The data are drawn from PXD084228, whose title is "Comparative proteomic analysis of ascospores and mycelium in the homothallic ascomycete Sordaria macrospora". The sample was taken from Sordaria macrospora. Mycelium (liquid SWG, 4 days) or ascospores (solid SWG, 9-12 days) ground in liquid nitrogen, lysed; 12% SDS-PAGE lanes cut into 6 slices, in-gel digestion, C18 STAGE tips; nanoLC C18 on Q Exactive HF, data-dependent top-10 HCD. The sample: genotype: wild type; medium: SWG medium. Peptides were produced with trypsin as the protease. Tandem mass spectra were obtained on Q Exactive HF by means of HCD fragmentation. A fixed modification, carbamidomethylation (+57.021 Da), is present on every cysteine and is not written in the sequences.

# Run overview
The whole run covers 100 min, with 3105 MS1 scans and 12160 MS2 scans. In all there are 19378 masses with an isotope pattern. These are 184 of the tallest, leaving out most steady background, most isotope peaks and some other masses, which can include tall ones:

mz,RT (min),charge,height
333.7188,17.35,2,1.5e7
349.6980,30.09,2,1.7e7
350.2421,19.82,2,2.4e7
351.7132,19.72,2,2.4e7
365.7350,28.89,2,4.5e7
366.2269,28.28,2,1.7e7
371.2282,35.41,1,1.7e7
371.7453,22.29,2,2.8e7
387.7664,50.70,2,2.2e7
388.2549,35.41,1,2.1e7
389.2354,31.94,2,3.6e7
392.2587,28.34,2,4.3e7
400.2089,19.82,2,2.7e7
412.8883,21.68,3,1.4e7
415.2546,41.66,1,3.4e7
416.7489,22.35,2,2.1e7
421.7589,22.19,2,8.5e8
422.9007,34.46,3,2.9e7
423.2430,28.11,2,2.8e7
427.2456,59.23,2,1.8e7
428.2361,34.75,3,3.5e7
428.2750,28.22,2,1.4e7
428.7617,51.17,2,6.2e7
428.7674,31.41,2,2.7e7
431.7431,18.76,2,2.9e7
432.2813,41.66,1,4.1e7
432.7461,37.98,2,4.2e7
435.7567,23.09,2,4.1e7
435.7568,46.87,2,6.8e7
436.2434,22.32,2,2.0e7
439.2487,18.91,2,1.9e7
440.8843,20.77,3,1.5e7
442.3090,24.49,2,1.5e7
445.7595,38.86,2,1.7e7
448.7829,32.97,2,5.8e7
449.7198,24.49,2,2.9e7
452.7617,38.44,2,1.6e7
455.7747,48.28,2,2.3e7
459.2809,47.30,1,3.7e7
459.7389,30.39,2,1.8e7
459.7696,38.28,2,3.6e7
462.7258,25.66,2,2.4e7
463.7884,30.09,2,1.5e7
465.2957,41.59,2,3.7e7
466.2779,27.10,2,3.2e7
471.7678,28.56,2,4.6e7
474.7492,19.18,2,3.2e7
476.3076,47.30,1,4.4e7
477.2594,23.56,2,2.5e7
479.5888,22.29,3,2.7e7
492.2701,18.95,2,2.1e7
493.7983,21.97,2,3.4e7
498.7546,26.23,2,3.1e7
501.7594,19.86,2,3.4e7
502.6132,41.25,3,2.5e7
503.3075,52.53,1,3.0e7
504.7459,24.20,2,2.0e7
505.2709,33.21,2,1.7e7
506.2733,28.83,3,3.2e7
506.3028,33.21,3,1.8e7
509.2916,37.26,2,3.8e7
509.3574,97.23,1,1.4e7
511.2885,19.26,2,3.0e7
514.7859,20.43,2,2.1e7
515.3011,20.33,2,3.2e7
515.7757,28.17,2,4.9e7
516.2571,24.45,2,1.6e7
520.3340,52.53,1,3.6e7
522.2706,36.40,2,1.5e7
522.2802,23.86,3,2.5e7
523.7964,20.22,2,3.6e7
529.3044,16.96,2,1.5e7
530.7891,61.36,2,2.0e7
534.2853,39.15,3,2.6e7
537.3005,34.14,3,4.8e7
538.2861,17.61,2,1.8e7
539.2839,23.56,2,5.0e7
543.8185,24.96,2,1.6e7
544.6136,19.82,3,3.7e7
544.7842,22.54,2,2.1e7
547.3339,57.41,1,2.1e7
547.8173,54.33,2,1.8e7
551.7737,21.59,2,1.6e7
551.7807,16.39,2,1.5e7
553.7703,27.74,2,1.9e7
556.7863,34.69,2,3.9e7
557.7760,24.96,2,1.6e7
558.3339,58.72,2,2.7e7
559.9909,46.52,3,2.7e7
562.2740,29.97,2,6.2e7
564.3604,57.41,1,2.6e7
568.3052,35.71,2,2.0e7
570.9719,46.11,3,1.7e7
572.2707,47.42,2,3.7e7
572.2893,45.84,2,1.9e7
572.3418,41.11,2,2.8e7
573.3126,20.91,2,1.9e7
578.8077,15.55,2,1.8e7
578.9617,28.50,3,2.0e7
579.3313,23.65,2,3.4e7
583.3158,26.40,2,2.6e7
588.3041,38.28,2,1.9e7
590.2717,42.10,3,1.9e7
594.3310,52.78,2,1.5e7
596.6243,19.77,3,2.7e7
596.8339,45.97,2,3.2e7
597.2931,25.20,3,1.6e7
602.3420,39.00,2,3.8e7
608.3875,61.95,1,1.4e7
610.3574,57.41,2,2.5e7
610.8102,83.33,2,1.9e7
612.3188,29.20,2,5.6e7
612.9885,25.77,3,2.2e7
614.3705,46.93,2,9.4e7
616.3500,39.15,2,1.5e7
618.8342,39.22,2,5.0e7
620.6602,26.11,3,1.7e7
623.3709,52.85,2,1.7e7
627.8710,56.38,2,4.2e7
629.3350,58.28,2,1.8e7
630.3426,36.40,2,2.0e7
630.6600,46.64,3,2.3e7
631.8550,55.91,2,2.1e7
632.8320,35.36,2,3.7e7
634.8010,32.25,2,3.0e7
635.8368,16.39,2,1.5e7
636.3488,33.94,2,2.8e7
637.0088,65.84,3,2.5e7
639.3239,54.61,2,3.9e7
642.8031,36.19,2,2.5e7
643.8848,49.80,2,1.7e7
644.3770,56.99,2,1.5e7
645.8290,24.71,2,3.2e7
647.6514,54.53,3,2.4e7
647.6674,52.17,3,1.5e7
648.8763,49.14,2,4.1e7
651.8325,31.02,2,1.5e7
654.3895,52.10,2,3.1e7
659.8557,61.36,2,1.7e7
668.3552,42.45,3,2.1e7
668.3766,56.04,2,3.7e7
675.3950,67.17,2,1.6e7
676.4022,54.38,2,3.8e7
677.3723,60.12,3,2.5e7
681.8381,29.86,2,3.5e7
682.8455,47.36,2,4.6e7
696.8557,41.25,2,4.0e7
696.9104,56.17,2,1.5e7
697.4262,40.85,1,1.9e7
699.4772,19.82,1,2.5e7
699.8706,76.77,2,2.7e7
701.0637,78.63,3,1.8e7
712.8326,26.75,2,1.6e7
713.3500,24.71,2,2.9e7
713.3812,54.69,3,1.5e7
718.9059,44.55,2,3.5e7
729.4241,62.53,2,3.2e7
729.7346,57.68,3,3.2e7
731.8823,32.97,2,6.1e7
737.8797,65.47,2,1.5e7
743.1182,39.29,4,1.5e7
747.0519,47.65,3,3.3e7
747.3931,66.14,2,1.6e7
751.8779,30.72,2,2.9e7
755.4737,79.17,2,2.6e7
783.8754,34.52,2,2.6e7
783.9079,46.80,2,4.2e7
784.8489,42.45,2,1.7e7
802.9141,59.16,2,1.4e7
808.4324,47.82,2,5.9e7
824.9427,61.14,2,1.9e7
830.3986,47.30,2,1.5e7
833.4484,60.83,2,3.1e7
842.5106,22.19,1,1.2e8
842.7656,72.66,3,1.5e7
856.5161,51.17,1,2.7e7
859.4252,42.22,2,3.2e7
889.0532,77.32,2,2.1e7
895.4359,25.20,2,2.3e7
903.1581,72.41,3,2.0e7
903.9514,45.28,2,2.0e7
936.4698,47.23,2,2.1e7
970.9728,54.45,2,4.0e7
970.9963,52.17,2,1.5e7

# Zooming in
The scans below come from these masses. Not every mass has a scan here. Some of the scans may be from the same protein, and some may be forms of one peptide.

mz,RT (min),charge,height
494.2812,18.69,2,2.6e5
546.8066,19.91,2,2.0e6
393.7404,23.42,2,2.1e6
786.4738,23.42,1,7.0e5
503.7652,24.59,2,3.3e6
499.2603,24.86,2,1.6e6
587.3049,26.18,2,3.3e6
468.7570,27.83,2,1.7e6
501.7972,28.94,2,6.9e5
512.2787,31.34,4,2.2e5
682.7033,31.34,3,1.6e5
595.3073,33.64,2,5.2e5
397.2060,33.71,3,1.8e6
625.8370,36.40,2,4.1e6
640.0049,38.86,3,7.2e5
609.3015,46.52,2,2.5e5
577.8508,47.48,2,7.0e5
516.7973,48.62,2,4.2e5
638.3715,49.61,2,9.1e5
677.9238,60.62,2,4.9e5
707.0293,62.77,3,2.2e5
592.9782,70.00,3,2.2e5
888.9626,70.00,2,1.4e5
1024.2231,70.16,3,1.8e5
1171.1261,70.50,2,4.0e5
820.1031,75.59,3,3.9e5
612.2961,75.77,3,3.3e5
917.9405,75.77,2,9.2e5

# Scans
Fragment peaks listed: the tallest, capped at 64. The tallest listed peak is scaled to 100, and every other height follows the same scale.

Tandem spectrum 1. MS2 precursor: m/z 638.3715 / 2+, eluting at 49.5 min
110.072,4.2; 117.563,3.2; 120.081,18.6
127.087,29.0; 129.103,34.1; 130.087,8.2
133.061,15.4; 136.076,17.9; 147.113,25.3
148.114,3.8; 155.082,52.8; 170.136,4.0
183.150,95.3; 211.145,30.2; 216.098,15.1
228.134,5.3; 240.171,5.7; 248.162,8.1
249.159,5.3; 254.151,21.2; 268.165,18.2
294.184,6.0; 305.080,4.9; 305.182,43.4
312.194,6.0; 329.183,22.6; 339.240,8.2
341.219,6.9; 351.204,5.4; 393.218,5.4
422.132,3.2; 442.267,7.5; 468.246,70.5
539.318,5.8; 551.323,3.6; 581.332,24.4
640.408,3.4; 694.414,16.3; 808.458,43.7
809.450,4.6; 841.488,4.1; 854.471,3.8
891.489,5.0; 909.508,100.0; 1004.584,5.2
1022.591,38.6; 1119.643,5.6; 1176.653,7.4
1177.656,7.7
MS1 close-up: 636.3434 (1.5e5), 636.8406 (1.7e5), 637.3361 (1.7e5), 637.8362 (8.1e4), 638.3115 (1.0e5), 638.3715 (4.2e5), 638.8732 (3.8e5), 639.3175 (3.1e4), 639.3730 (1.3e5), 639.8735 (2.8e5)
Labelled peaks:
mz,ion
147.113,y1
248.162,y2
305.182,y3
468.246,y4
581.332,y5
694.414,y6
808.458,y7
909.508,y8
1022.591,y9
1119.643,y10
254.151,b3
130.087,y1-NH3
891.489,y8-H2O
1004.584,y9-H2O
551.323,y10-H2O++
129.103,a2
127.087,internal GP-CO
155.082,internal GP
183.150,internal PL-CO
211.145,internal PL
216.098,internal TN
228.134,internal NL
268.165,internal GPL
294.184,internal PLT-H2O
312.194,internal PLT
329.183,internal LTN
341.219,internal NLI
442.267,internal LTNL
539.318,internal PLTNL
136.076,imm Y
Proposed sequence: VGPLTNLIYGTK 99%
Protein: NIPSNAP domain-containing protein (SMACR_09107, A0A8S8ZKG7)

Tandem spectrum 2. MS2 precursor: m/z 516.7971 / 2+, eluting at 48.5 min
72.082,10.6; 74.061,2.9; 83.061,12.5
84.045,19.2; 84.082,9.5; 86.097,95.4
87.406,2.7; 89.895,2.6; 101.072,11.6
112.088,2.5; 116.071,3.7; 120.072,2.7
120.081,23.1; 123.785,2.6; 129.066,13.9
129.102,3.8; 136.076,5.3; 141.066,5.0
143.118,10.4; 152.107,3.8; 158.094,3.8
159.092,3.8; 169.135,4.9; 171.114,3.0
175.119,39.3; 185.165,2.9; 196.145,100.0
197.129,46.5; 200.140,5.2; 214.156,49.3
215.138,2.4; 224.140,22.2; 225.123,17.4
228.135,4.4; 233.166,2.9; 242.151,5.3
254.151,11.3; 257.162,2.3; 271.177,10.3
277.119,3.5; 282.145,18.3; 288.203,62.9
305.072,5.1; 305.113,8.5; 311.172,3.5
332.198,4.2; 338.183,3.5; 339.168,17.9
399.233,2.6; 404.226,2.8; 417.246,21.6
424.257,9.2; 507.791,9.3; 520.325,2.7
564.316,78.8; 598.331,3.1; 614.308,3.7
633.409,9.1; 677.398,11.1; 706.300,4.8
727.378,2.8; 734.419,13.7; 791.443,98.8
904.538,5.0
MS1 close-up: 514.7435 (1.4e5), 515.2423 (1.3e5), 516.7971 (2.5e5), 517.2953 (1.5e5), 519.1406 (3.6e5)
Labelled peaks:
mz,ion
175.119,y1
288.203,y2
417.246,y3
564.316,y4
677.398,y5
734.419,y6
791.443,y7
242.151,b2
158.094,y1-NH3
399.233,y3-H2O
224.140,b2-H2O
225.123,b2-NH3
282.145,b3-NH3
338.183,b4-H2O
339.168,b4-NH3
598.331,b6-H2O
727.378,b7-H2O
101.072,a1
214.156,a2
271.177,a3
507.791,precursor-H2O++
143.118,internal LG-CO
171.114,internal LG
228.135,internal LGG
277.119,internal FE
84.045,imm E-H2O
86.097,imm L/I
112.088,imm R-NH3
120.081,imm F
Proposed sequence: QLGGIFELR 99%
Protein: NIPSNAP domain-containing protein (SMACR_09107, A0A8S8ZKG7)

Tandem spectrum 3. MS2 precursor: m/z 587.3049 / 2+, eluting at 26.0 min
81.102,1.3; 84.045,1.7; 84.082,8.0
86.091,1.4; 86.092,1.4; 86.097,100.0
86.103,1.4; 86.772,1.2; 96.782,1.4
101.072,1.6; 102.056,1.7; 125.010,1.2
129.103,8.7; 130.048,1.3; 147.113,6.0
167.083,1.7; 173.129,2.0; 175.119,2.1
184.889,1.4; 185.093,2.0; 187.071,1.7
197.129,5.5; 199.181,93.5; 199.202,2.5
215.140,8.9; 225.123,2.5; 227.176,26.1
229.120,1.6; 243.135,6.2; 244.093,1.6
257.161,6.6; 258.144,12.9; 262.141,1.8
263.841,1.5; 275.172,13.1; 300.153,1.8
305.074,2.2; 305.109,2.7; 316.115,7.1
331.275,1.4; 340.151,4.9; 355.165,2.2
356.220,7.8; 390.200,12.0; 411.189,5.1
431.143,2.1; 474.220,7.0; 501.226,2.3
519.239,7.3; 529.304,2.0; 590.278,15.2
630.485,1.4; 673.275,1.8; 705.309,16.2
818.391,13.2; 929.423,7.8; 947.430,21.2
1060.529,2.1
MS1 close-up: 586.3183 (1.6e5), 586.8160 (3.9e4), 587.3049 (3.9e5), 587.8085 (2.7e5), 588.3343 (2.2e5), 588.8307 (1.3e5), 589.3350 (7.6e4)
Labelled peaks:
mz,ion
147.113,y1
275.172,y2
390.200,y3
519.239,y4
590.278,y5
705.309,y6
818.391,y7
947.430,y8
474.220,y8++
1060.529,y9
227.176,b2
356.220,b3
129.103,y1-H2O
257.161,y2-H2O
258.144,y2-NH3
501.226,y4-H2O
929.423,y8-H2O
199.181,a2
187.071,internal DA
215.140,internal IE-CO
225.123,internal IE-H2O
229.120,internal LD
243.135,internal IE
244.093,internal DQ
316.115,internal DAE
431.143,internal DAED
84.045,imm E-H2O
84.082,imm K-NH3
86.097,imm L/I
101.072,imm Q
102.056,imm E
Proposed sequence: LIELDAEDQK 99%
Protein: NADP-dependent oxidoreductase domain-containing protein (SMACR_06811, A0A8S8ZJY3)

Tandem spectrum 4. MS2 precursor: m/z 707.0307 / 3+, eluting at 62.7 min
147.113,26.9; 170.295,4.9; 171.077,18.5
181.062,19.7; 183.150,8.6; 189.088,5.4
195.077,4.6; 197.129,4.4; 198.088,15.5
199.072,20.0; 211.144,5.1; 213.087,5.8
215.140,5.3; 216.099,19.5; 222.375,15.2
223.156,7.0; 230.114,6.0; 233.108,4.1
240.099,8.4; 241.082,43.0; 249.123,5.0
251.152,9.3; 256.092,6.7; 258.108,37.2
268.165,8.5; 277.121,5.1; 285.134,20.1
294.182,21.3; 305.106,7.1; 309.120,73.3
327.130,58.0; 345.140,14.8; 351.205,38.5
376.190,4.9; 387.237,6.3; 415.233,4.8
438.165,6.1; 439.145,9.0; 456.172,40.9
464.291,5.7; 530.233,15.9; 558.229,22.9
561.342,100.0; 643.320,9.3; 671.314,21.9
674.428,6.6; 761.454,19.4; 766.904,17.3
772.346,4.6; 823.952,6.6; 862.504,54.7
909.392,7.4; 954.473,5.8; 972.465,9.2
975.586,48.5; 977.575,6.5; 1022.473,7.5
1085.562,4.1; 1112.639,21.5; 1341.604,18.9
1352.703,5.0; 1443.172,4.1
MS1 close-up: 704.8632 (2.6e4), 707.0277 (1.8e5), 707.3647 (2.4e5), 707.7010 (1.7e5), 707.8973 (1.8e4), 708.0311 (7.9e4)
Labelled peaks:
mz,ion
147.113,y1
294.182,y2
351.205,y3
464.291,y4
561.342,y5
674.428,y6
761.454,y7
862.504,y8
975.586,y9
1112.639,y10
766.904,y14++
345.140,b3
199.072,b2-H2O
327.130,b3-H2O
456.172,b4-H2O
1341.604,b12-NH3
671.314,b12-NH3++
189.088,a2
183.150,internal LP-CO
197.129,internal LT-H2O
198.088,internal SQ-H2O
211.144,internal LP
215.140,internal LT
216.099,internal SQ
223.156,internal HL-CO
230.114,internal QE-CO
240.099,internal QE-H2O
249.123,internal EF-CO
251.152,internal HL
258.108,internal QE
268.165,internal PLG
277.121,internal EF
285.134,internal FH
415.233,internal PLGF
Proposed sequence: ESQEIGSEFHLTSLPLGFK 98%
Protein: Uncharacterized protein (SMACR_05570, A0A8S8ZFM4)

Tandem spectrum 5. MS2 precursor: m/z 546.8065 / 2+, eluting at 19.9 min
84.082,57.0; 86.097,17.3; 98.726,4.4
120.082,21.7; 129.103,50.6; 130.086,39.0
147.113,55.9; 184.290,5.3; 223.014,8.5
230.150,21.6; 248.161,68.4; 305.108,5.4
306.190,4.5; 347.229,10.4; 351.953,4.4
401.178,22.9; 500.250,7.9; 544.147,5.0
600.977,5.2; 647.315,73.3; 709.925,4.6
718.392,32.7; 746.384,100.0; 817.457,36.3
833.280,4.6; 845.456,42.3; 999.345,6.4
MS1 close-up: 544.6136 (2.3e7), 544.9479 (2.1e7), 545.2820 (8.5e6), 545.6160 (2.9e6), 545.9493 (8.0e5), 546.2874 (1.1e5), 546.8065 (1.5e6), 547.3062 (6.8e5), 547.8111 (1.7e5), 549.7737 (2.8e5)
Labelled peaks:
mz,ion
147.113,y1
248.161,y2
347.229,y3
401.178,b3
500.250,b4
647.315,b5
746.384,b6
845.456,b7
129.103,y1-H2O
130.086,y1-NH3
230.150,y2-H2O
718.392,a6
817.457,a7
84.082,imm K-NH3
120.082,imm F
Proposed sequence: REDVFVVTK 99%
Protein: NADP-dependent oxidoreductase domain-containing protein (SMACR_06811, A0A8S8ZJY3)

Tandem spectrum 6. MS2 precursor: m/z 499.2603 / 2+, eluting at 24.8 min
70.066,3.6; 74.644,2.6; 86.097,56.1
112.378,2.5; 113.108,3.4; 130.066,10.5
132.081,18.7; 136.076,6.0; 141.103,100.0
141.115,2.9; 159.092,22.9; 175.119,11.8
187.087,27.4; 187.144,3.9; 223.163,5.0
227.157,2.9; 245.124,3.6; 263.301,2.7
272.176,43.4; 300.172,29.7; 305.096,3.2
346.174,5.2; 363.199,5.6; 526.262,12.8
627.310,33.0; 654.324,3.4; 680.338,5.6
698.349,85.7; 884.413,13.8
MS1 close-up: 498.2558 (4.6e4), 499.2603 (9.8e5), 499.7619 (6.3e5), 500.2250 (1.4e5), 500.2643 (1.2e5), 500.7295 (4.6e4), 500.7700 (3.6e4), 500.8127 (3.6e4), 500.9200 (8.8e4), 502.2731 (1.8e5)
Labelled peaks:
mz,ion
175.119,y1
363.199,y3
526.262,y4
627.310,y5
698.349,y6
300.172,b2
245.124,y2-NH3
346.174,y3-NH3
680.338,y6-H2O
272.176,a2
86.097,imm L/I
136.076,imm Y
159.092,imm W
Proposed sequence: LWATYTSR 99%
Protein: NADP-dependent oxidoreductase domain-containing protein (SMACR_06811, A0A8S8ZJY3)

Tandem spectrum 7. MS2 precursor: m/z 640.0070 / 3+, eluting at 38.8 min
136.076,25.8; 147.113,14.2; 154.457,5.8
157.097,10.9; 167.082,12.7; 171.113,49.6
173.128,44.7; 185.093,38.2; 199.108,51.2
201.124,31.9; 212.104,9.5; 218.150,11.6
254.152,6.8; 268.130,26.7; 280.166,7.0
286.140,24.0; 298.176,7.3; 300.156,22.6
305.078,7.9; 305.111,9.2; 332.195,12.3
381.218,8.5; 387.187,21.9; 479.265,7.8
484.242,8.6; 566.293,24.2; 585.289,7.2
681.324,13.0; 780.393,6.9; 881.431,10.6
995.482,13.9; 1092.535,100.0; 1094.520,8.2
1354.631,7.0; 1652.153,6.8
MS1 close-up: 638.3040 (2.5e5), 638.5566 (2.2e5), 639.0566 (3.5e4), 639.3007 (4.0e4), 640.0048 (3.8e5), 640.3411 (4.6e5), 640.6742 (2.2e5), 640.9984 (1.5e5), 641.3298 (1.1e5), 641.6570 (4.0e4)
Labelled peaks:
mz,ion
147.113,y1
218.150,y2
332.195,y3
479.265,y4
566.293,y5
681.324,y6
780.393,y7
881.431,y8
995.482,y9
1092.535,y10
199.108,b2
286.140,b3
585.289,b6
201.124,y2-NH3
268.130,b3-H2O
381.218,b4-H2O
171.113,a2
157.097,internal PS-CO
167.082,internal PS-H2O
185.093,internal PS
212.104,internal PN
280.166,internal PSL-H2O
298.176,internal PSL
300.156,internal LAD
387.187,internal SLAD
484.242,internal PSLAD
Proposed sequence: TPSLADIKPNTVDSFNAK 99%
Protein: NIPSNAP domain-containing protein (SMACR_09107, A0A8S8ZKG7)

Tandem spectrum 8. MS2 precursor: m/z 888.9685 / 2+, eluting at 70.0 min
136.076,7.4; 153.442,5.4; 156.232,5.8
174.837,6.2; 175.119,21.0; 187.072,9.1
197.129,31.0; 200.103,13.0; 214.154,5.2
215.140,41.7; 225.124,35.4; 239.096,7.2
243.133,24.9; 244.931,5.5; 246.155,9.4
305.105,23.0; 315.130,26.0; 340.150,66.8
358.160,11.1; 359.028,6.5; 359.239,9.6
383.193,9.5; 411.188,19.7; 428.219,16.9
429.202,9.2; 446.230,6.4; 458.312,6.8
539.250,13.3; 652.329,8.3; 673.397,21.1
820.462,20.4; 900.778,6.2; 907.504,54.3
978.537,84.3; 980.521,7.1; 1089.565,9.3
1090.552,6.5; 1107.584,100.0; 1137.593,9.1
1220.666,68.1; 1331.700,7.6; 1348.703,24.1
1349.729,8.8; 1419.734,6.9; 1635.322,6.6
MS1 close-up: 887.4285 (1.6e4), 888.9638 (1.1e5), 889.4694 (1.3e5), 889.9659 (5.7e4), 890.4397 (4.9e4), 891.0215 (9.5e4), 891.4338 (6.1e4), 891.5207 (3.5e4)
Labelled peaks:
mz,ion
175.119,y1
246.155,y2
359.239,y3
458.312,y4
673.397,y6
820.462,y7
907.504,y8
978.537,y9
1107.584,y10
1220.666,y11
1348.703,y12
1419.734,y13
243.133,b2
358.160,b3
429.202,b4
1089.565,y10-H2O
1090.552,y10-NH3
1331.700,y12-NH3
225.124,b2-H2O
340.150,b3-H2O
411.188,b4-H2O
539.250,b5-H2O
652.329,b6-H2O
215.140,a2
187.072,internal DA
200.103,internal AQ
315.130,internal DAQ
Proposed sequence: ELDAQLEASFSQVLAR 90%
Protein: NIPSNAP domain-containing protein (SMACR_09107, A0A8S8ZKG7)

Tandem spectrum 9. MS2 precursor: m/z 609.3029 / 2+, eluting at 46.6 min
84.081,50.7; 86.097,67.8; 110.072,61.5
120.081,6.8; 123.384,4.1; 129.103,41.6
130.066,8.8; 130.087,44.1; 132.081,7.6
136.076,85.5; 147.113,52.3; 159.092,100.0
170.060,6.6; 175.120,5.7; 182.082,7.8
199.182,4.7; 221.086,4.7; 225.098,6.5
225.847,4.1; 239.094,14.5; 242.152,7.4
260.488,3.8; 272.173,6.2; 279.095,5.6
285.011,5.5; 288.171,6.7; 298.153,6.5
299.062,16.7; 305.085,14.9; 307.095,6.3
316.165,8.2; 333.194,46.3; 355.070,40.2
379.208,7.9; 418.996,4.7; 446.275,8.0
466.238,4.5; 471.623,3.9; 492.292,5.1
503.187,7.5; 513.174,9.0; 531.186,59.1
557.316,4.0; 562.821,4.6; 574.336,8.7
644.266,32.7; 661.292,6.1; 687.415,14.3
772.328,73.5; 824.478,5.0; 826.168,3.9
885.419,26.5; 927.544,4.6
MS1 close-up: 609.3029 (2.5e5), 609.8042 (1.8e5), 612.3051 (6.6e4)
Labelled peaks:
mz,ion
147.113,y1
333.194,y2
446.275,y3
574.336,y4
687.415,y5
824.478,y6
307.095,b2
531.186,b4
644.266,b5
772.328,b6
885.419,b7
129.103,y1-H2O
130.087,y1-NH3
316.165,y2-NH3
557.316,y4-NH3
513.174,b4-H2O
279.095,a2
503.187,a4
225.098,internal SH
242.152,internal IQ
379.208,internal HIQ
466.238,internal SHIQ
492.292,internal HIQI
84.081,imm K-NH3
86.097,imm L/I
110.072,imm H
136.076,imm Y
159.092,imm W
Proposed sequence: [Formyl]-DYSHIQIWK 70%; else DYS[Formyl]HIQIWK 15%
The site of the modification is ambiguous.
Protein: NADP-dependent oxidoreductase domain-containing protein (SMACR_06811, A0A8S8ZJY3)

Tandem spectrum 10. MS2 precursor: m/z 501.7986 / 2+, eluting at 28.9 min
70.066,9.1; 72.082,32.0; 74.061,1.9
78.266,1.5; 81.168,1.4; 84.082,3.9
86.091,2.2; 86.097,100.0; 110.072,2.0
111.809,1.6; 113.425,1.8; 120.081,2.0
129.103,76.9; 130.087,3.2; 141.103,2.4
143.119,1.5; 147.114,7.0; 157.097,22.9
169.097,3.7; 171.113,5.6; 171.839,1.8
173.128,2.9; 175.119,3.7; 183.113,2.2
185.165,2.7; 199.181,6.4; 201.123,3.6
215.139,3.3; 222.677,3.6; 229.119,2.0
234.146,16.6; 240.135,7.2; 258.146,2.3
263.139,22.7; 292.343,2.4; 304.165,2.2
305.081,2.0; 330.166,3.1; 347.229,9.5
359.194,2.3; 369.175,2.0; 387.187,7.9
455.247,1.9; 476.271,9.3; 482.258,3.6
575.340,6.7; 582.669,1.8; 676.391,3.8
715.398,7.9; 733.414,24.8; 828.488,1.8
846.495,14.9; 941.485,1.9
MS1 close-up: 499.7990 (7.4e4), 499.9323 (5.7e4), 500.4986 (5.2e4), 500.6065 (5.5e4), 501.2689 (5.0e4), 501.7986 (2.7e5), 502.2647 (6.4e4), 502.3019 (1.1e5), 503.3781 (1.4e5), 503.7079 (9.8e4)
Labelled peaks:
mz,ion
147.114,y1
234.146,y2
347.229,y3
476.271,y4
575.340,y5
676.391,y6
733.414,y7
846.495,y8
157.097,b2
130.087,y1-NH3
715.398,y7-H2O
828.488,y8-H2O
129.103,a2
143.119,internal LG-CO
171.113,internal LG
173.128,internal TV-CO
183.113,internal TV-H2O
201.123,internal TV
229.119,internal VE
240.135,internal GTV-H2O
258.146,internal GTV
330.166,internal TVE
387.187,internal GTVE
72.082,imm V
74.061,imm T
84.082,imm K-NH3
86.097,imm L/I
Proposed sequence: GVLGTVEISK 99%
Protein: Superoxide dismutase 1 copper chaperone (SMACR_02125, A0A8S8ZUX1)

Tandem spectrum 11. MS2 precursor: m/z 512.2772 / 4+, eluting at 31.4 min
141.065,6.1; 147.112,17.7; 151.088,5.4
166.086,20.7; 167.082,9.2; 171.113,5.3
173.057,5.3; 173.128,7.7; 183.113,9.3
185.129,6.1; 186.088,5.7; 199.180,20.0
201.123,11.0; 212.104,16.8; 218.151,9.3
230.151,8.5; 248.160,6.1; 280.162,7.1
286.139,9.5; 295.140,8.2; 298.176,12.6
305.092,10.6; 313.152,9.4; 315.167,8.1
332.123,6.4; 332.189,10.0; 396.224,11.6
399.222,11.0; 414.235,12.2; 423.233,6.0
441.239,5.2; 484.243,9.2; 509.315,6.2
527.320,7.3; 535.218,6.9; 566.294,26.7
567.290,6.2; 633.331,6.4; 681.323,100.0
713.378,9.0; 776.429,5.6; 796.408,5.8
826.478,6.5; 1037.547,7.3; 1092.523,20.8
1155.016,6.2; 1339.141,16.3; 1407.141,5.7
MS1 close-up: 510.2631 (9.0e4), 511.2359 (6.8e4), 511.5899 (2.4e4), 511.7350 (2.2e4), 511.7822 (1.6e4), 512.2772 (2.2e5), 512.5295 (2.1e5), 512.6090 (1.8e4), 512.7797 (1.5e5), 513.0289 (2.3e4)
Relative to scan 7, this peptide measures about 128.08 Da heavier. Shared peaks include scan 7's y1, y2, y3, y5, y6 and y10. Moved by the same mass: that scan's b6 to 713.378 (b7 here).
Labelled peaks:
mz,ion
147.112,y1
218.151,y2
332.189,y3
566.294,y5
681.323,y6
1092.523,y10
230.151,b2
414.235,b4
527.320,b5
713.378,b7
826.478,b8
201.123,y2-NH3
315.167,y3-NH3
396.224,b4-H2O
509.315,b5-H2O
185.129,internal LA
186.088,internal NA
212.104,internal PN
286.139,internal TPS
295.140,internal PNT-H2O
298.176,internal PSL
313.152,internal PNT
399.222,internal TPSL
484.243,internal PSLAD
Proposed sequence: KTPSLADIKPNTVDSFNAK 99%
Protein: NIPSNAP domain-containing protein (SMACR_09107, A0A8S8ZKG7)

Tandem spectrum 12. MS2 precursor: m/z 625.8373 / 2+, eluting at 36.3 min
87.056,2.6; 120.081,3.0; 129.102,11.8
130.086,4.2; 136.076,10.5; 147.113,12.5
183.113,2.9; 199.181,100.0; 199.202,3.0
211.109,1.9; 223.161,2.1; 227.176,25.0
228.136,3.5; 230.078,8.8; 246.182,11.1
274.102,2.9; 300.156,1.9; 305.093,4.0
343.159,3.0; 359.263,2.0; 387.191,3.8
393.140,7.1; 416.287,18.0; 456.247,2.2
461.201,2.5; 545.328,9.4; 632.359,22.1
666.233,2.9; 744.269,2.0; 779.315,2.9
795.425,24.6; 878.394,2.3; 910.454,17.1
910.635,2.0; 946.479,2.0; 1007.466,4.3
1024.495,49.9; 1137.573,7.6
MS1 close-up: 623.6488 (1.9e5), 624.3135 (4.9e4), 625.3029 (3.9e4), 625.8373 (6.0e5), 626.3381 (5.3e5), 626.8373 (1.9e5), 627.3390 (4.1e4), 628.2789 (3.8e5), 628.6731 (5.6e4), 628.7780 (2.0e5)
Labelled peaks:
mz,ion
147.113,y1
246.182,y2
359.263,y3
416.287,y4
545.328,y5
632.359,y6
795.425,y7
910.454,y8
1024.495,y9
1137.573,y10
227.176,b2
456.247,b4
129.102,y1-H2O
130.086,y1-NH3
1007.466,y9-NH3
199.181,a2
228.136,internal LN
230.078,internal ND
274.102,internal SEG
300.156,internal EGL
343.159,internal LND
387.191,internal SEGL
393.140,internal NDY
87.056,imm N
136.076,imm Y
Proposed sequence: LLNDYSEGLVK 99%
Protein: NADP-dependent oxidoreductase domain-containing protein (SMACR_06811, A0A8S8ZJY3)

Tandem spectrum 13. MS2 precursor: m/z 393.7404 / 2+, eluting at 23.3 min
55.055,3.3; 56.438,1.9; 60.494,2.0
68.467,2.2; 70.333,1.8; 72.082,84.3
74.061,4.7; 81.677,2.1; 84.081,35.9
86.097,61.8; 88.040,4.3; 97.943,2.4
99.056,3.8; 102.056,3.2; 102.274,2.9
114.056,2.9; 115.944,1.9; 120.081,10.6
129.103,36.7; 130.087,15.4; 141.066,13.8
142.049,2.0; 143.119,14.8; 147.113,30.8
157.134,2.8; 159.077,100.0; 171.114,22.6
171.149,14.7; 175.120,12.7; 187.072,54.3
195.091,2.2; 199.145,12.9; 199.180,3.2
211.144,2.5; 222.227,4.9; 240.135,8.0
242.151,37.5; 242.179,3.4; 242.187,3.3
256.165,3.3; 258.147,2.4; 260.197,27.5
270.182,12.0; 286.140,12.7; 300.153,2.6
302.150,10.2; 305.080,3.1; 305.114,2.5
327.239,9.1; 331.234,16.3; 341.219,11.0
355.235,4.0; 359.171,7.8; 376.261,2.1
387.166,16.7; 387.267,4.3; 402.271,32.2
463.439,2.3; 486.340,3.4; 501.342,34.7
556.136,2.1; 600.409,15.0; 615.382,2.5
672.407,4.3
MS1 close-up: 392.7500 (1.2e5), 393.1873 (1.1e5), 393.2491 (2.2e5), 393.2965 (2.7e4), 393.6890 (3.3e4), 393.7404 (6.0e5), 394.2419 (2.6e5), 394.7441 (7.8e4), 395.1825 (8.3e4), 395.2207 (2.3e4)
Labelled peaks:
mz,ion
147.113,y1
260.197,y2
331.234,y3
402.271,y4
501.342,y5
600.409,y6
187.072,b2
286.140,b3
129.103,y1-H2O
130.087,y1-NH3
242.187,y2-H2O
88.040,a1
159.077,a2
258.147,a3
171.149,internal VV-CO
199.145,internal VV
242.151,internal VAA
256.165,internal AAL
270.182,internal AVV
341.219,internal AVVA
355.235,internal VAAL
72.082,imm V
84.081,imm K-NH3
86.097,imm L/I
Proposed sequence: DAVVAALK 99%
Protein: NADP-dependent oxidoreductase domain-containing protein (SMACR_06811, A0A8S8ZJY3)
Probable co-eluting peptide: LGEVLVR, charge 2, m/z 393.25; its peaks: b2 171.114, y1 175.120, b3 300.153, y4 486.340, y5 615.382, y6 672.407

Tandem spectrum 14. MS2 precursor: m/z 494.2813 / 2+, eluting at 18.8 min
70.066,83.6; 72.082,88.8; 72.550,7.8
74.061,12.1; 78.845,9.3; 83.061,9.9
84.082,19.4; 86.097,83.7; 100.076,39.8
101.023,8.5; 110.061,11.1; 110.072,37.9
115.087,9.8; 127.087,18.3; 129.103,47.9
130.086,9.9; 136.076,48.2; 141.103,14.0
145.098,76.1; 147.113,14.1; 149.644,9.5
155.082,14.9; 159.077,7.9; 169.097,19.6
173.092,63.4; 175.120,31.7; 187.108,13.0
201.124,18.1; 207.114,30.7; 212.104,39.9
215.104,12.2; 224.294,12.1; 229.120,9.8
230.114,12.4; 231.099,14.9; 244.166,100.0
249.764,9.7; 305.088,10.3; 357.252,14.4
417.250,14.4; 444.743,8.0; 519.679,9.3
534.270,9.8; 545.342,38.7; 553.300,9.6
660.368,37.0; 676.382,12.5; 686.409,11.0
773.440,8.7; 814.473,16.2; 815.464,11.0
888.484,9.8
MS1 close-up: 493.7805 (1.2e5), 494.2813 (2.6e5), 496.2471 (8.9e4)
Labelled peaks:
mz,ion
175.120,y1
417.250,y3
545.342,y4
660.368,y5
773.440,y6
888.484,y7
444.743,y7++
215.104,b2
553.300,b5-H2O
187.108,a2
72.082,imm V
84.082,imm K-NH3
86.097,imm L/I
Proposed sequence: VDLDKIER 95%
Protein: Charged multivesicular body protein 5 (SMACR_06088, A0A8S8ZT05)
Probable co-eluting peptide: ATGATEVLPK, charge 2, m/z 493.78; its peaks: y1 147.113, b2 173.092, b3 230.114, y2 244.166, y3 357.252, y6 686.409, y8 814.473

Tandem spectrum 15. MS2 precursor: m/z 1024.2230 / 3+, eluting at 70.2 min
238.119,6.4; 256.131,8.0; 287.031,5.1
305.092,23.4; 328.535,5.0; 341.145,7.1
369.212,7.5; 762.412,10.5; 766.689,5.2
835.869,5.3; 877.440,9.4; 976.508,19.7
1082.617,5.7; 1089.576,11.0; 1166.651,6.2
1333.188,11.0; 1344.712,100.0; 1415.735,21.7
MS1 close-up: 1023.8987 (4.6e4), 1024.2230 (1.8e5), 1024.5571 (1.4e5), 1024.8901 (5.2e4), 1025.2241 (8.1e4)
Labelled peaks:
mz,ion
762.412,y7
877.440,y8
976.508,y9
1089.576,y10
1344.712,y13
1415.735,y14
1082.617,b10
1166.651,b11-NH3
238.119,internal APS-H2O
256.131,internal APS
369.212,internal PSAI
Proposed sequence: VSANLKDQLLTIEGTAAPSAIVDTIQSTGR as its M+1 isotope 60%
Protein: Superoxide dismutase 1 copper chaperone (SMACR_02125, A0A8S8ZUX1), if the peptide is right

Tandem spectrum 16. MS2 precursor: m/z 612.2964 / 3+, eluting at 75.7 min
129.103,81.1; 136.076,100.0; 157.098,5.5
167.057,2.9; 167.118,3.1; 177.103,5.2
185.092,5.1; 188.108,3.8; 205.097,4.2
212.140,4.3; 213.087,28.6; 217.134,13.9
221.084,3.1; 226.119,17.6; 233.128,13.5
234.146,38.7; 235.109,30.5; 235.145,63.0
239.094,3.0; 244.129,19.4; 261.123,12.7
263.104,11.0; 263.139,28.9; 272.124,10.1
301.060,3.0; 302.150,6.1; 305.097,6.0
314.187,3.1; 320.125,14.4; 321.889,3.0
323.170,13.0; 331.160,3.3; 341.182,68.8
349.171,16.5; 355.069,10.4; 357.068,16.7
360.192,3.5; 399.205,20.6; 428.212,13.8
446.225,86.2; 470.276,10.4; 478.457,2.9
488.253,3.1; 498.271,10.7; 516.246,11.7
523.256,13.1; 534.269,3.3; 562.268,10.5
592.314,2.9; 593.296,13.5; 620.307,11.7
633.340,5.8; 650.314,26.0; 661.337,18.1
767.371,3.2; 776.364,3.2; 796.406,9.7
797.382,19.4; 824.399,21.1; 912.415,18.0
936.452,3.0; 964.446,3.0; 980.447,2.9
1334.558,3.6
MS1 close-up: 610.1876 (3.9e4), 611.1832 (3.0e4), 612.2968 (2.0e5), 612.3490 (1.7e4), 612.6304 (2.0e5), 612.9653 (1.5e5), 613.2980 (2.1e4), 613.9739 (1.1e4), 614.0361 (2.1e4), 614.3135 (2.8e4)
Labelled peaks:
mz,ion
234.146,y2
349.171,y3
446.225,y4
593.296,y5
650.314,y6
797.382,y7
912.415,y8
263.139,b2
523.256,b4
620.307,b5
767.371,b6
824.399,b7
331.160,y3-H2O
428.212,y4-H2O
235.145,a2
592.314,a5
796.406,a7
129.103,internal GV-CO
157.098,internal GV
177.103,internal FG-CO
185.092,internal PD-CO
205.097,internal FG
213.087,internal PD
233.128,internal YP-CO
235.109,internal DF-CO
244.129,internal DK
261.123,internal YP
263.104,internal DF
272.124,internal GVD
302.150,internal PFG
320.125,internal DFG
341.182,internal PDK
360.192,internal VYP
399.205,internal PPFG
488.253,internal FPDK
498.271,internal PPFGV
516.246,internal PFGVD
136.076,imm Y
Proposed sequence: YVYPPFGVDFGFPDKS 98%
Protein: NADP-dependent oxidoreductase domain-containing protein (SMACR_06811, A0A8S8ZJY3)

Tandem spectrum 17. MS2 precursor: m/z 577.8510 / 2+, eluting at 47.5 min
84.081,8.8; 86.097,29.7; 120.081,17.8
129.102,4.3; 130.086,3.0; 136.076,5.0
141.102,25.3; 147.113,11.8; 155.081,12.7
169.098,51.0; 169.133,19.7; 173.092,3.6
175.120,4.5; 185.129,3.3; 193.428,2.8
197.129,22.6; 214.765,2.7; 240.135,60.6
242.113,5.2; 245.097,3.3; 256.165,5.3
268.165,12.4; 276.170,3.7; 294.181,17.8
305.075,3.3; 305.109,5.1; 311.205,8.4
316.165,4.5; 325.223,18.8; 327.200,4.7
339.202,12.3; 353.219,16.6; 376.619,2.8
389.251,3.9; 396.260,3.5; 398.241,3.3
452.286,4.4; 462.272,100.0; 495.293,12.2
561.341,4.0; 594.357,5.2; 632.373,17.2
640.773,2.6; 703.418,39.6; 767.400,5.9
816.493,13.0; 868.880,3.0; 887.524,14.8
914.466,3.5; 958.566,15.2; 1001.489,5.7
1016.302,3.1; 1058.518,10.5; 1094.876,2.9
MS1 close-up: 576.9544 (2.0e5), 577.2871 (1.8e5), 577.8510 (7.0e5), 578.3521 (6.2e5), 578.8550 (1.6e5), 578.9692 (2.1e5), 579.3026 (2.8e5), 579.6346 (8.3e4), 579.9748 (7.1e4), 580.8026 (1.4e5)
Labelled peaks:
mz,ion
147.113,y1
294.181,y2
462.272,y4
561.341,y5
632.373,y6
703.418,y7
816.493,y8
887.524,y9
958.566,y10
197.129,b2
268.165,b3
339.202,b4
452.286,b5
594.357,b7
129.102,y1-H2O
130.086,y1-NH3
276.170,y2-H2O
169.133,a2
311.205,a4
141.102,internal PA-CO
169.098,internal PA
185.129,internal AL
240.135,internal PAA
256.165,internal AAL
316.165,internal PAF
327.200,internal AALA
353.219,internal PAAL
495.293,internal PAALAA
84.081,imm K-NH3
86.097,imm L/I
120.081,imm F
Proposed sequence: VPAALAAVPAFK 99%
Protein: Uncharacterized protein (SMACR_05570, A0A8S8ZFM4)

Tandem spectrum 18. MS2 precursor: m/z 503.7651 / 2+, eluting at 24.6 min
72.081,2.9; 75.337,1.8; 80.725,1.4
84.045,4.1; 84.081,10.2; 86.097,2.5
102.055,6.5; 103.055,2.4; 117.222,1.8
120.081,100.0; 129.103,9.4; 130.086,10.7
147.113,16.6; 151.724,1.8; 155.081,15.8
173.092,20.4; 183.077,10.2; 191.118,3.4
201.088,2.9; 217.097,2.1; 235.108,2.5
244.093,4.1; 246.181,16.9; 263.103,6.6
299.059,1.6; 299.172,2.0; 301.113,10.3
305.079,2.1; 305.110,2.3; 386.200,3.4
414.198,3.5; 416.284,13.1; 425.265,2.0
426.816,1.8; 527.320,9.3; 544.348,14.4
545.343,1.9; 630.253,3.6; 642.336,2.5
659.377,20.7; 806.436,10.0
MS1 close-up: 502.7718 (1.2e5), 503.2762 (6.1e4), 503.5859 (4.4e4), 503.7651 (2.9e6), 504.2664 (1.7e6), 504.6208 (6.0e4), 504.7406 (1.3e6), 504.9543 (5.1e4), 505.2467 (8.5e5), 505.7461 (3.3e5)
Labelled peaks:
mz,ion
147.113,y1
246.181,y2
416.284,y4
544.348,y5
659.377,y6
806.436,y7
201.088,b2
129.103,y1-H2O
130.086,y1-NH3
527.320,y5-NH3
642.336,y6-NH3
183.077,b2-H2O
630.253,b6-H2O
102.055,a1
173.092,a2
235.108,internal FD-CO
244.093,internal DQ
263.103,internal FD
299.172,internal QGI
301.113,internal DQG
414.198,internal DQGI
72.081,imm V
84.045,imm E-H2O
84.081,imm K-NH3
86.097,imm L/I
120.081,imm F
Proposed sequence: EAFDQGIVK 99%
Protein: NADP-dependent oxidoreductase domain-containing protein (SMACR_06811, A0A8S8ZJY3)

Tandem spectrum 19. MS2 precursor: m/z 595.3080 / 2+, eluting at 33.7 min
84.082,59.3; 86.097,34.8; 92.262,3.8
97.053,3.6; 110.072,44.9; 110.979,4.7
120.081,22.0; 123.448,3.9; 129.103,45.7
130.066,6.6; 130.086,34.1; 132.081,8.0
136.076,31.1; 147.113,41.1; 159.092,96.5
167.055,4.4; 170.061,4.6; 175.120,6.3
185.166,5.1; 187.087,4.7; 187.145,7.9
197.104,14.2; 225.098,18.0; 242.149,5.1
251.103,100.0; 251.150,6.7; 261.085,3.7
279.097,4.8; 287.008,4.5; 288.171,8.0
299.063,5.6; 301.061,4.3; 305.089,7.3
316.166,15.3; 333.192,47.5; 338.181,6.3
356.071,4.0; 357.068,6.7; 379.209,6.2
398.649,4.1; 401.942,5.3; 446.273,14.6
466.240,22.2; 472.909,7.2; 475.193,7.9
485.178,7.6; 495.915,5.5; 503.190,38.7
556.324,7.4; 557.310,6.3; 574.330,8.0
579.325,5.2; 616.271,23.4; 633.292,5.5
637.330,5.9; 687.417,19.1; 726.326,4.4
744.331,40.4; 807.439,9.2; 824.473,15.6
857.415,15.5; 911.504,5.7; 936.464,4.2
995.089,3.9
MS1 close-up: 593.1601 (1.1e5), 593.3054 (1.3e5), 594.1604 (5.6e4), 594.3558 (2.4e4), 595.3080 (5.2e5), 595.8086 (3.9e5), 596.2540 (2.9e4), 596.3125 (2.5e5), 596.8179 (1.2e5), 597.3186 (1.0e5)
Labelled peaks:
mz,ion
147.113,y1
333.192,y2
446.273,y3
574.330,y4
687.417,y5
824.473,y6
911.504,y7
279.097,b2
503.190,b4
616.271,b5
744.331,b6
857.415,b7
129.103,y1-H2O
130.086,y1-NH3
316.166,y2-NH3
556.324,y4-H2O
557.310,y4-NH3
807.439,y6-NH3
261.085,b2-H2O
485.178,b4-H2O
726.326,b6-H2O
251.103,a2
475.193,a4
197.104,internal SH-CO
225.098,internal SH
242.149,internal IQ
251.150,internal HI
338.181,internal SHI
379.209,internal HIQ
466.240,internal SHIQ
84.082,imm K-NH3
86.097,imm L/I
110.072,imm H
136.076,imm Y
159.092,imm W
Proposed sequence: DYSHIQIWK 99%
Protein: NADP-dependent oxidoreductase domain-containing protein (SMACR_06811, A0A8S8ZJY3)

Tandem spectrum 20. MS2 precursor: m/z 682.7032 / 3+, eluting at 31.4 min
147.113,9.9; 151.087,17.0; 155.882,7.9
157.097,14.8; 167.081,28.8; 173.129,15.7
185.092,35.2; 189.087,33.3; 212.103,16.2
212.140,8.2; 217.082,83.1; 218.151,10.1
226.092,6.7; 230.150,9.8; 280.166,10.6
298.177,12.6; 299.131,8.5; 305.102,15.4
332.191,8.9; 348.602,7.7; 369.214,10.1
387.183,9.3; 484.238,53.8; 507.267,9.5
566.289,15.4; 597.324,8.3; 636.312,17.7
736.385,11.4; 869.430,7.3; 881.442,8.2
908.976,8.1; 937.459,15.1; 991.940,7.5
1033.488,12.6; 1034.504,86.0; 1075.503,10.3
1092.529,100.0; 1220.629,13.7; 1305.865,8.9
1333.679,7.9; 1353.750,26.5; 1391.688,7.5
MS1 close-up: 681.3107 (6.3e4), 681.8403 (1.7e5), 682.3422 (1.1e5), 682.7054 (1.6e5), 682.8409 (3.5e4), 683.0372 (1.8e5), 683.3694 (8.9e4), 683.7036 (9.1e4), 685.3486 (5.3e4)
Same neutral mass as scan 11, in a different charge state and at about the same time. Shared peaks include scan 11's b2, y1, y2, y3, y5 and y10.
Labelled peaks:
mz,ion
147.113,y1
218.151,y2
332.191,y3
566.289,y5
881.442,y8
1092.529,y10
1220.629,y11
908.976,y17++
230.150,b2
1075.503,y10-NH3
212.140,b2-H2O
280.166,internal PSL-H2O
298.177,internal PSL
369.214,internal PSLA
484.238,internal PSLAD
597.324,internal PSLADI
Proposed sequence: KTPSLADIKPNTVDSFNAK 90%
Protein: NIPSNAP domain-containing protein (SMACR_09107, A0A8S8ZKG7)

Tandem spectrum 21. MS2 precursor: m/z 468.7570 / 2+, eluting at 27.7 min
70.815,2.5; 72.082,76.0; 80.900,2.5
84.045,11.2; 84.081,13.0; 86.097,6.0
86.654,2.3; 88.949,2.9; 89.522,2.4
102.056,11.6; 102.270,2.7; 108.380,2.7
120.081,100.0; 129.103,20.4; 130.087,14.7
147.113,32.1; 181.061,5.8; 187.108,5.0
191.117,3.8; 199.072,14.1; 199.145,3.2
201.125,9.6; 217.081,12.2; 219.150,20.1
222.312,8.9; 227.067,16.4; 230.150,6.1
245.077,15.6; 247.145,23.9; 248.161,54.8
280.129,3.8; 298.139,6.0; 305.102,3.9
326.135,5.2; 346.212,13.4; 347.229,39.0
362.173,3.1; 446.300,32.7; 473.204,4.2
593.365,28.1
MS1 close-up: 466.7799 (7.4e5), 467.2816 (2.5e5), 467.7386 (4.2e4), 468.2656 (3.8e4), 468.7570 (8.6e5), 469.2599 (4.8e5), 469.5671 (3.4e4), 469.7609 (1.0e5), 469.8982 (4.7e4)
Compared with scan 5, this peptide measures about 156.10 Da lighter. Recurring here: that scan's y1, y2 and y3. Moved by the same mass: scan 5's b3 to 245.077 (b2 here).
Labelled peaks:
mz,ion
147.113,y1
248.161,y2
347.229,y3
446.300,y4
593.365,y5
245.077,b2
129.103,y1-H2O
130.087,y1-NH3
230.150,y2-H2O
227.067,b2-H2O
326.135,b3-H2O
473.204,b4-H2O
102.056,a1
217.081,a2
199.145,internal VV
201.125,internal VT
219.150,internal VF-CO
247.145,internal VF
346.212,internal VFV
362.173,internal DVF
72.082,imm V
84.045,imm E-H2O
84.081,imm K-NH3
120.081,imm F
Proposed sequence: EDVFVVTK 99%
Protein: NADP-dependent oxidoreductase domain-containing protein (SMACR_06811, A0A8S8ZJY3)

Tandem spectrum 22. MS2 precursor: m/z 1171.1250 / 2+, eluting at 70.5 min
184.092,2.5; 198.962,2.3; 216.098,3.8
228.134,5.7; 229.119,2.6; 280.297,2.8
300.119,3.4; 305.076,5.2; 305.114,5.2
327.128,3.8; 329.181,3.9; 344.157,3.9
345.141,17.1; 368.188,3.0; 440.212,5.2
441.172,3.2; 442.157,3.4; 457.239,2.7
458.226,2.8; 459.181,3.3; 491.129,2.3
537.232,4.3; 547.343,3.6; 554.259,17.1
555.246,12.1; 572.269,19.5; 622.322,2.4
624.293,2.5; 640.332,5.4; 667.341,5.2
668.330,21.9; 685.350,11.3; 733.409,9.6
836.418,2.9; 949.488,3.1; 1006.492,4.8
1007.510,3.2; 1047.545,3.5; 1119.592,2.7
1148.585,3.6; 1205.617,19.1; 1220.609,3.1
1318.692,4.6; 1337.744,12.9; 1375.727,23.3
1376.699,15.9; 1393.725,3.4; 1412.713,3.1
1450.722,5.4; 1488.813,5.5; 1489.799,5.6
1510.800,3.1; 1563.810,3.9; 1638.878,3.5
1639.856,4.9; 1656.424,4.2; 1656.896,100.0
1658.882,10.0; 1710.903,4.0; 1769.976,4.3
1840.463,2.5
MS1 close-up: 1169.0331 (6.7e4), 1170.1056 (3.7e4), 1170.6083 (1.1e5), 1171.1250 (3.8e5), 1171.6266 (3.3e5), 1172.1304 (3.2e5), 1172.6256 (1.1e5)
Labelled peaks:
mz,ion
547.343,y5
733.409,y7
1047.545,y9
1148.585,y10
1205.617,y11
1318.692,y12
1375.727,y13
1488.813,y14
1656.896,y16
1769.976,y17
228.134,b2
329.181,b3
457.239,b5
572.269,b6
685.350,b7
1638.878,y16-H2O
1639.856,y16-NH3
368.188,b4-H2O
440.212,b5-NH3
554.259,b6-H2O
555.246,b6-NH3
667.341,b7-H2O
668.330,b7-NH3
836.418,b9-NH3
949.488,b10-NH3
1119.592,b12-NH3
216.098,internal NT
229.119,internal DI
344.157,internal NTGA
345.141,internal TGAD
Proposed sequence: LNTGADIPALGLGTWQGESTLVK 98%
Protein: NADP-dependent oxidoreductase domain-containing protein (SMACR_06811, A0A8S8ZJY3)

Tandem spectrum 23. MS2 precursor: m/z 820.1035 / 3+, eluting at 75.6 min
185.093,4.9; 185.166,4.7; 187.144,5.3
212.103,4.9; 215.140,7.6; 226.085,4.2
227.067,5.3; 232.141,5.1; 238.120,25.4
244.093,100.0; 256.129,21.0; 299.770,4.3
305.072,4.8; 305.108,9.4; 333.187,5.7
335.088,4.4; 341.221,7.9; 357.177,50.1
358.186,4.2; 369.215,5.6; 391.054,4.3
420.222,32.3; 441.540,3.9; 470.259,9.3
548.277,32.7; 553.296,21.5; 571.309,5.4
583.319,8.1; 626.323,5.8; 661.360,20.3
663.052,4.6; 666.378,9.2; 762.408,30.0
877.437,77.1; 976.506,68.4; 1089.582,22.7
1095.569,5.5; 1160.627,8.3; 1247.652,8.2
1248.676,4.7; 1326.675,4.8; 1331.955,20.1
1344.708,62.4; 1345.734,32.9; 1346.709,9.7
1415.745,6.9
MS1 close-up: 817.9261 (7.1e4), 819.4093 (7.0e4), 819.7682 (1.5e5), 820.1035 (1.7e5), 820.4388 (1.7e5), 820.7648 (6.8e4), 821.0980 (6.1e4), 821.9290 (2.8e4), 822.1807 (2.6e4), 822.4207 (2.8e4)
Labelled peaks:
mz,ion
232.141,y2
333.187,y3
420.222,y4
548.277,y5
661.360,y6
762.408,y7
877.437,y8
976.506,y9
1089.582,y10
1160.627,y11
1247.652,y12
1344.708,y13
1415.745,y14
244.093,b2
357.177,b3
470.259,b4
571.309,b5
226.085,b2-H2O
227.067,b2-NH3
553.296,b5-H2O
666.378,b6-H2O
1095.569,b11-H2O
185.093,internal PS
187.144,internal LT-CO
215.140,internal LT
238.120,internal APS-H2O
256.129,internal APS
369.215,internal PSAI
Proposed sequence: DQLLTIEGTAAPSAIVDTIQSTGR as its M+1 isotope 99%
Protein: Superoxide dismutase 1 copper chaperone (SMACR_02125, A0A8S8ZUX1)

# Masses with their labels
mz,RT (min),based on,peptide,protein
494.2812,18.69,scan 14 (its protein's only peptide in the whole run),VDLDKIER,Charged multivesicular body protein 5 (A0A8S8ZT05) (rests on one peptide)
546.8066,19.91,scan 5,REDVFVVTK,NADP-dependent oxidoreductase domain-containing protein (A0A8S8ZJY3)
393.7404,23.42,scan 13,DAVVAALK,NADP-dependent oxidoreductase domain-containing protein (A0A8S8ZJY3)
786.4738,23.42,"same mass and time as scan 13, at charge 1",DAVVAALK,NADP-dependent oxidoreductase domain-containing protein (A0A8S8ZJY3)
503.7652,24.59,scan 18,EAFDQGIVK,NADP-dependent oxidoreductase domain-containing protein (A0A8S8ZJY3)
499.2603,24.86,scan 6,LWATYTSR,NADP-dependent oxidoreductase domain-containing protein (A0A8S8ZJY3)
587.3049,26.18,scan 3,LIELDAEDQK,NADP-dependent oxidoreductase domain-containing protein (A0A8S8ZJY3)
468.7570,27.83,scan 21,EDVFVVTK,NADP-dependent oxidoreductase domain-containing protein (A0A8S8ZJY3)
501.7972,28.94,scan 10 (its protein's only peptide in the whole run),GVLGTVEISK,Superoxide dismutase 1 copper chaperone (A0A8S8ZUX1) (rests on one peptide)
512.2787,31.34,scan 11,KTPSLADIKPNTVDSFNAK,NIPSNAP domain-containing protein (A0A8S8ZKG7)
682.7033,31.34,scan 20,KTPSLADIKPNTVDSFNAK,NIPSNAP domain-containing protein (A0A8S8ZKG7)
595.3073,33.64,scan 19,DYSHIQIWK,NADP-dependent oxidoreductase domain-containing protein (A0A8S8ZJY3)
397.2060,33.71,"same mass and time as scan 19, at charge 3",DYSHIQIWK,NADP-dependent oxidoreductase domain-containing protein (A0A8S8ZJY3)
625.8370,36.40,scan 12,LLNDYSEGLVK,NADP-dependent oxidoreductase domain-containing protein (A0A8S8ZJY3)
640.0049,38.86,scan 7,TPSLADIKPNTVDSFNAK,NIPSNAP domain-containing protein (A0A8S8ZKG7)
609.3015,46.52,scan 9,[Formyl]-DYSHIQIWK (site uncertain),NADP-dependent oxidoreductase domain-containing protein (A0A8S8ZJY3)
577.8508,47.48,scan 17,VPAALAAVPAFK,Uncharacterized protein (A0A8S8ZFM4)
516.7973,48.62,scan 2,QLGGIFELR,NIPSNAP domain-containing protein (A0A8S8ZKG7)
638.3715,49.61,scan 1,VGPLTNLIYGTK,NIPSNAP domain-containing protein (A0A8S8ZKG7)
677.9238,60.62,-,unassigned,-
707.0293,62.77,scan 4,ESQEIGSEFHLTSLPLGFK,Uncharacterized protein (A0A8S8ZFM4)
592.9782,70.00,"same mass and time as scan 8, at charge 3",ELDAQLEASFSQVLAR,NIPSNAP domain-containing protein (A0A8S8ZKG7)
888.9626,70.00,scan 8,ELDAQLEASFSQVLAR,NIPSNAP domain-containing protein (A0A8S8ZKG7)
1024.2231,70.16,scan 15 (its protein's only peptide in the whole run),VSANLKDQLLTIEGTAAPSAIVDTIQSTGR as its M+1 isotope (uncertain),"Superoxide dismutase 1 copper chaperone (A0A8S8ZUX1), if the peptide is right (rests on one peptide)"
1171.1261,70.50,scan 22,LNTGADIPALGLGTWQGESTLVK,NADP-dependent oxidoreductase domain-containing protein (A0A8S8ZJY3)
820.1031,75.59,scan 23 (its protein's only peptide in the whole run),DQLLTIEGTAAPSAIVDTIQSTGR as its M+1 isotope,Superoxide dismutase 1 copper chaperone (A0A8S8ZUX1) (rests on one peptide)
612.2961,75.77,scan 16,YVYPPFGVDFGFPDKS,NADP-dependent oxidoreductase domain-containing protein (A0A8S8ZJY3)
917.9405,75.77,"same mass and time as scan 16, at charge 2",YVYPPFGVDFGFPDKS,NADP-dependent oxidoreductase domain-containing protein (A0A8S8ZJY3)

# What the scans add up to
- Scans 1, 2, 7, 8, 11 and 20: 5 peptides of NIPSNAP domain-containing protein (SMACR_09107, A0A8S8ZKG7). These scans cover residues 33-51, 87-98, 102-117 and 229-237 of its 333 residues.
- Scans 3, 5, 6, 9, 12, 13, 16, 18, 19, 21 and 22: 10 peptides of NADP-dependent oxidoreductase domain-containing protein (SMACR_06811, A0A8S8ZJY3). These scans cover residues 8-38, 62-87, 137-145, 268-288 and 295-310 of its 310 residues.
- Scans 4 and 17: 2 peptides of Uncharacterized protein (SMACR_05570, A0A8S8ZFM4). These scans cover residues 31-61 of its 207 residues.
- Scans 10 and 23: 2 peptides of Superoxide dismutase 1 copper chaperone (SMACR_02125, A0A8S8ZUX1). These scans cover residues 101-124 and 235-244 of its 331 residues. Scan 15 may belong here too.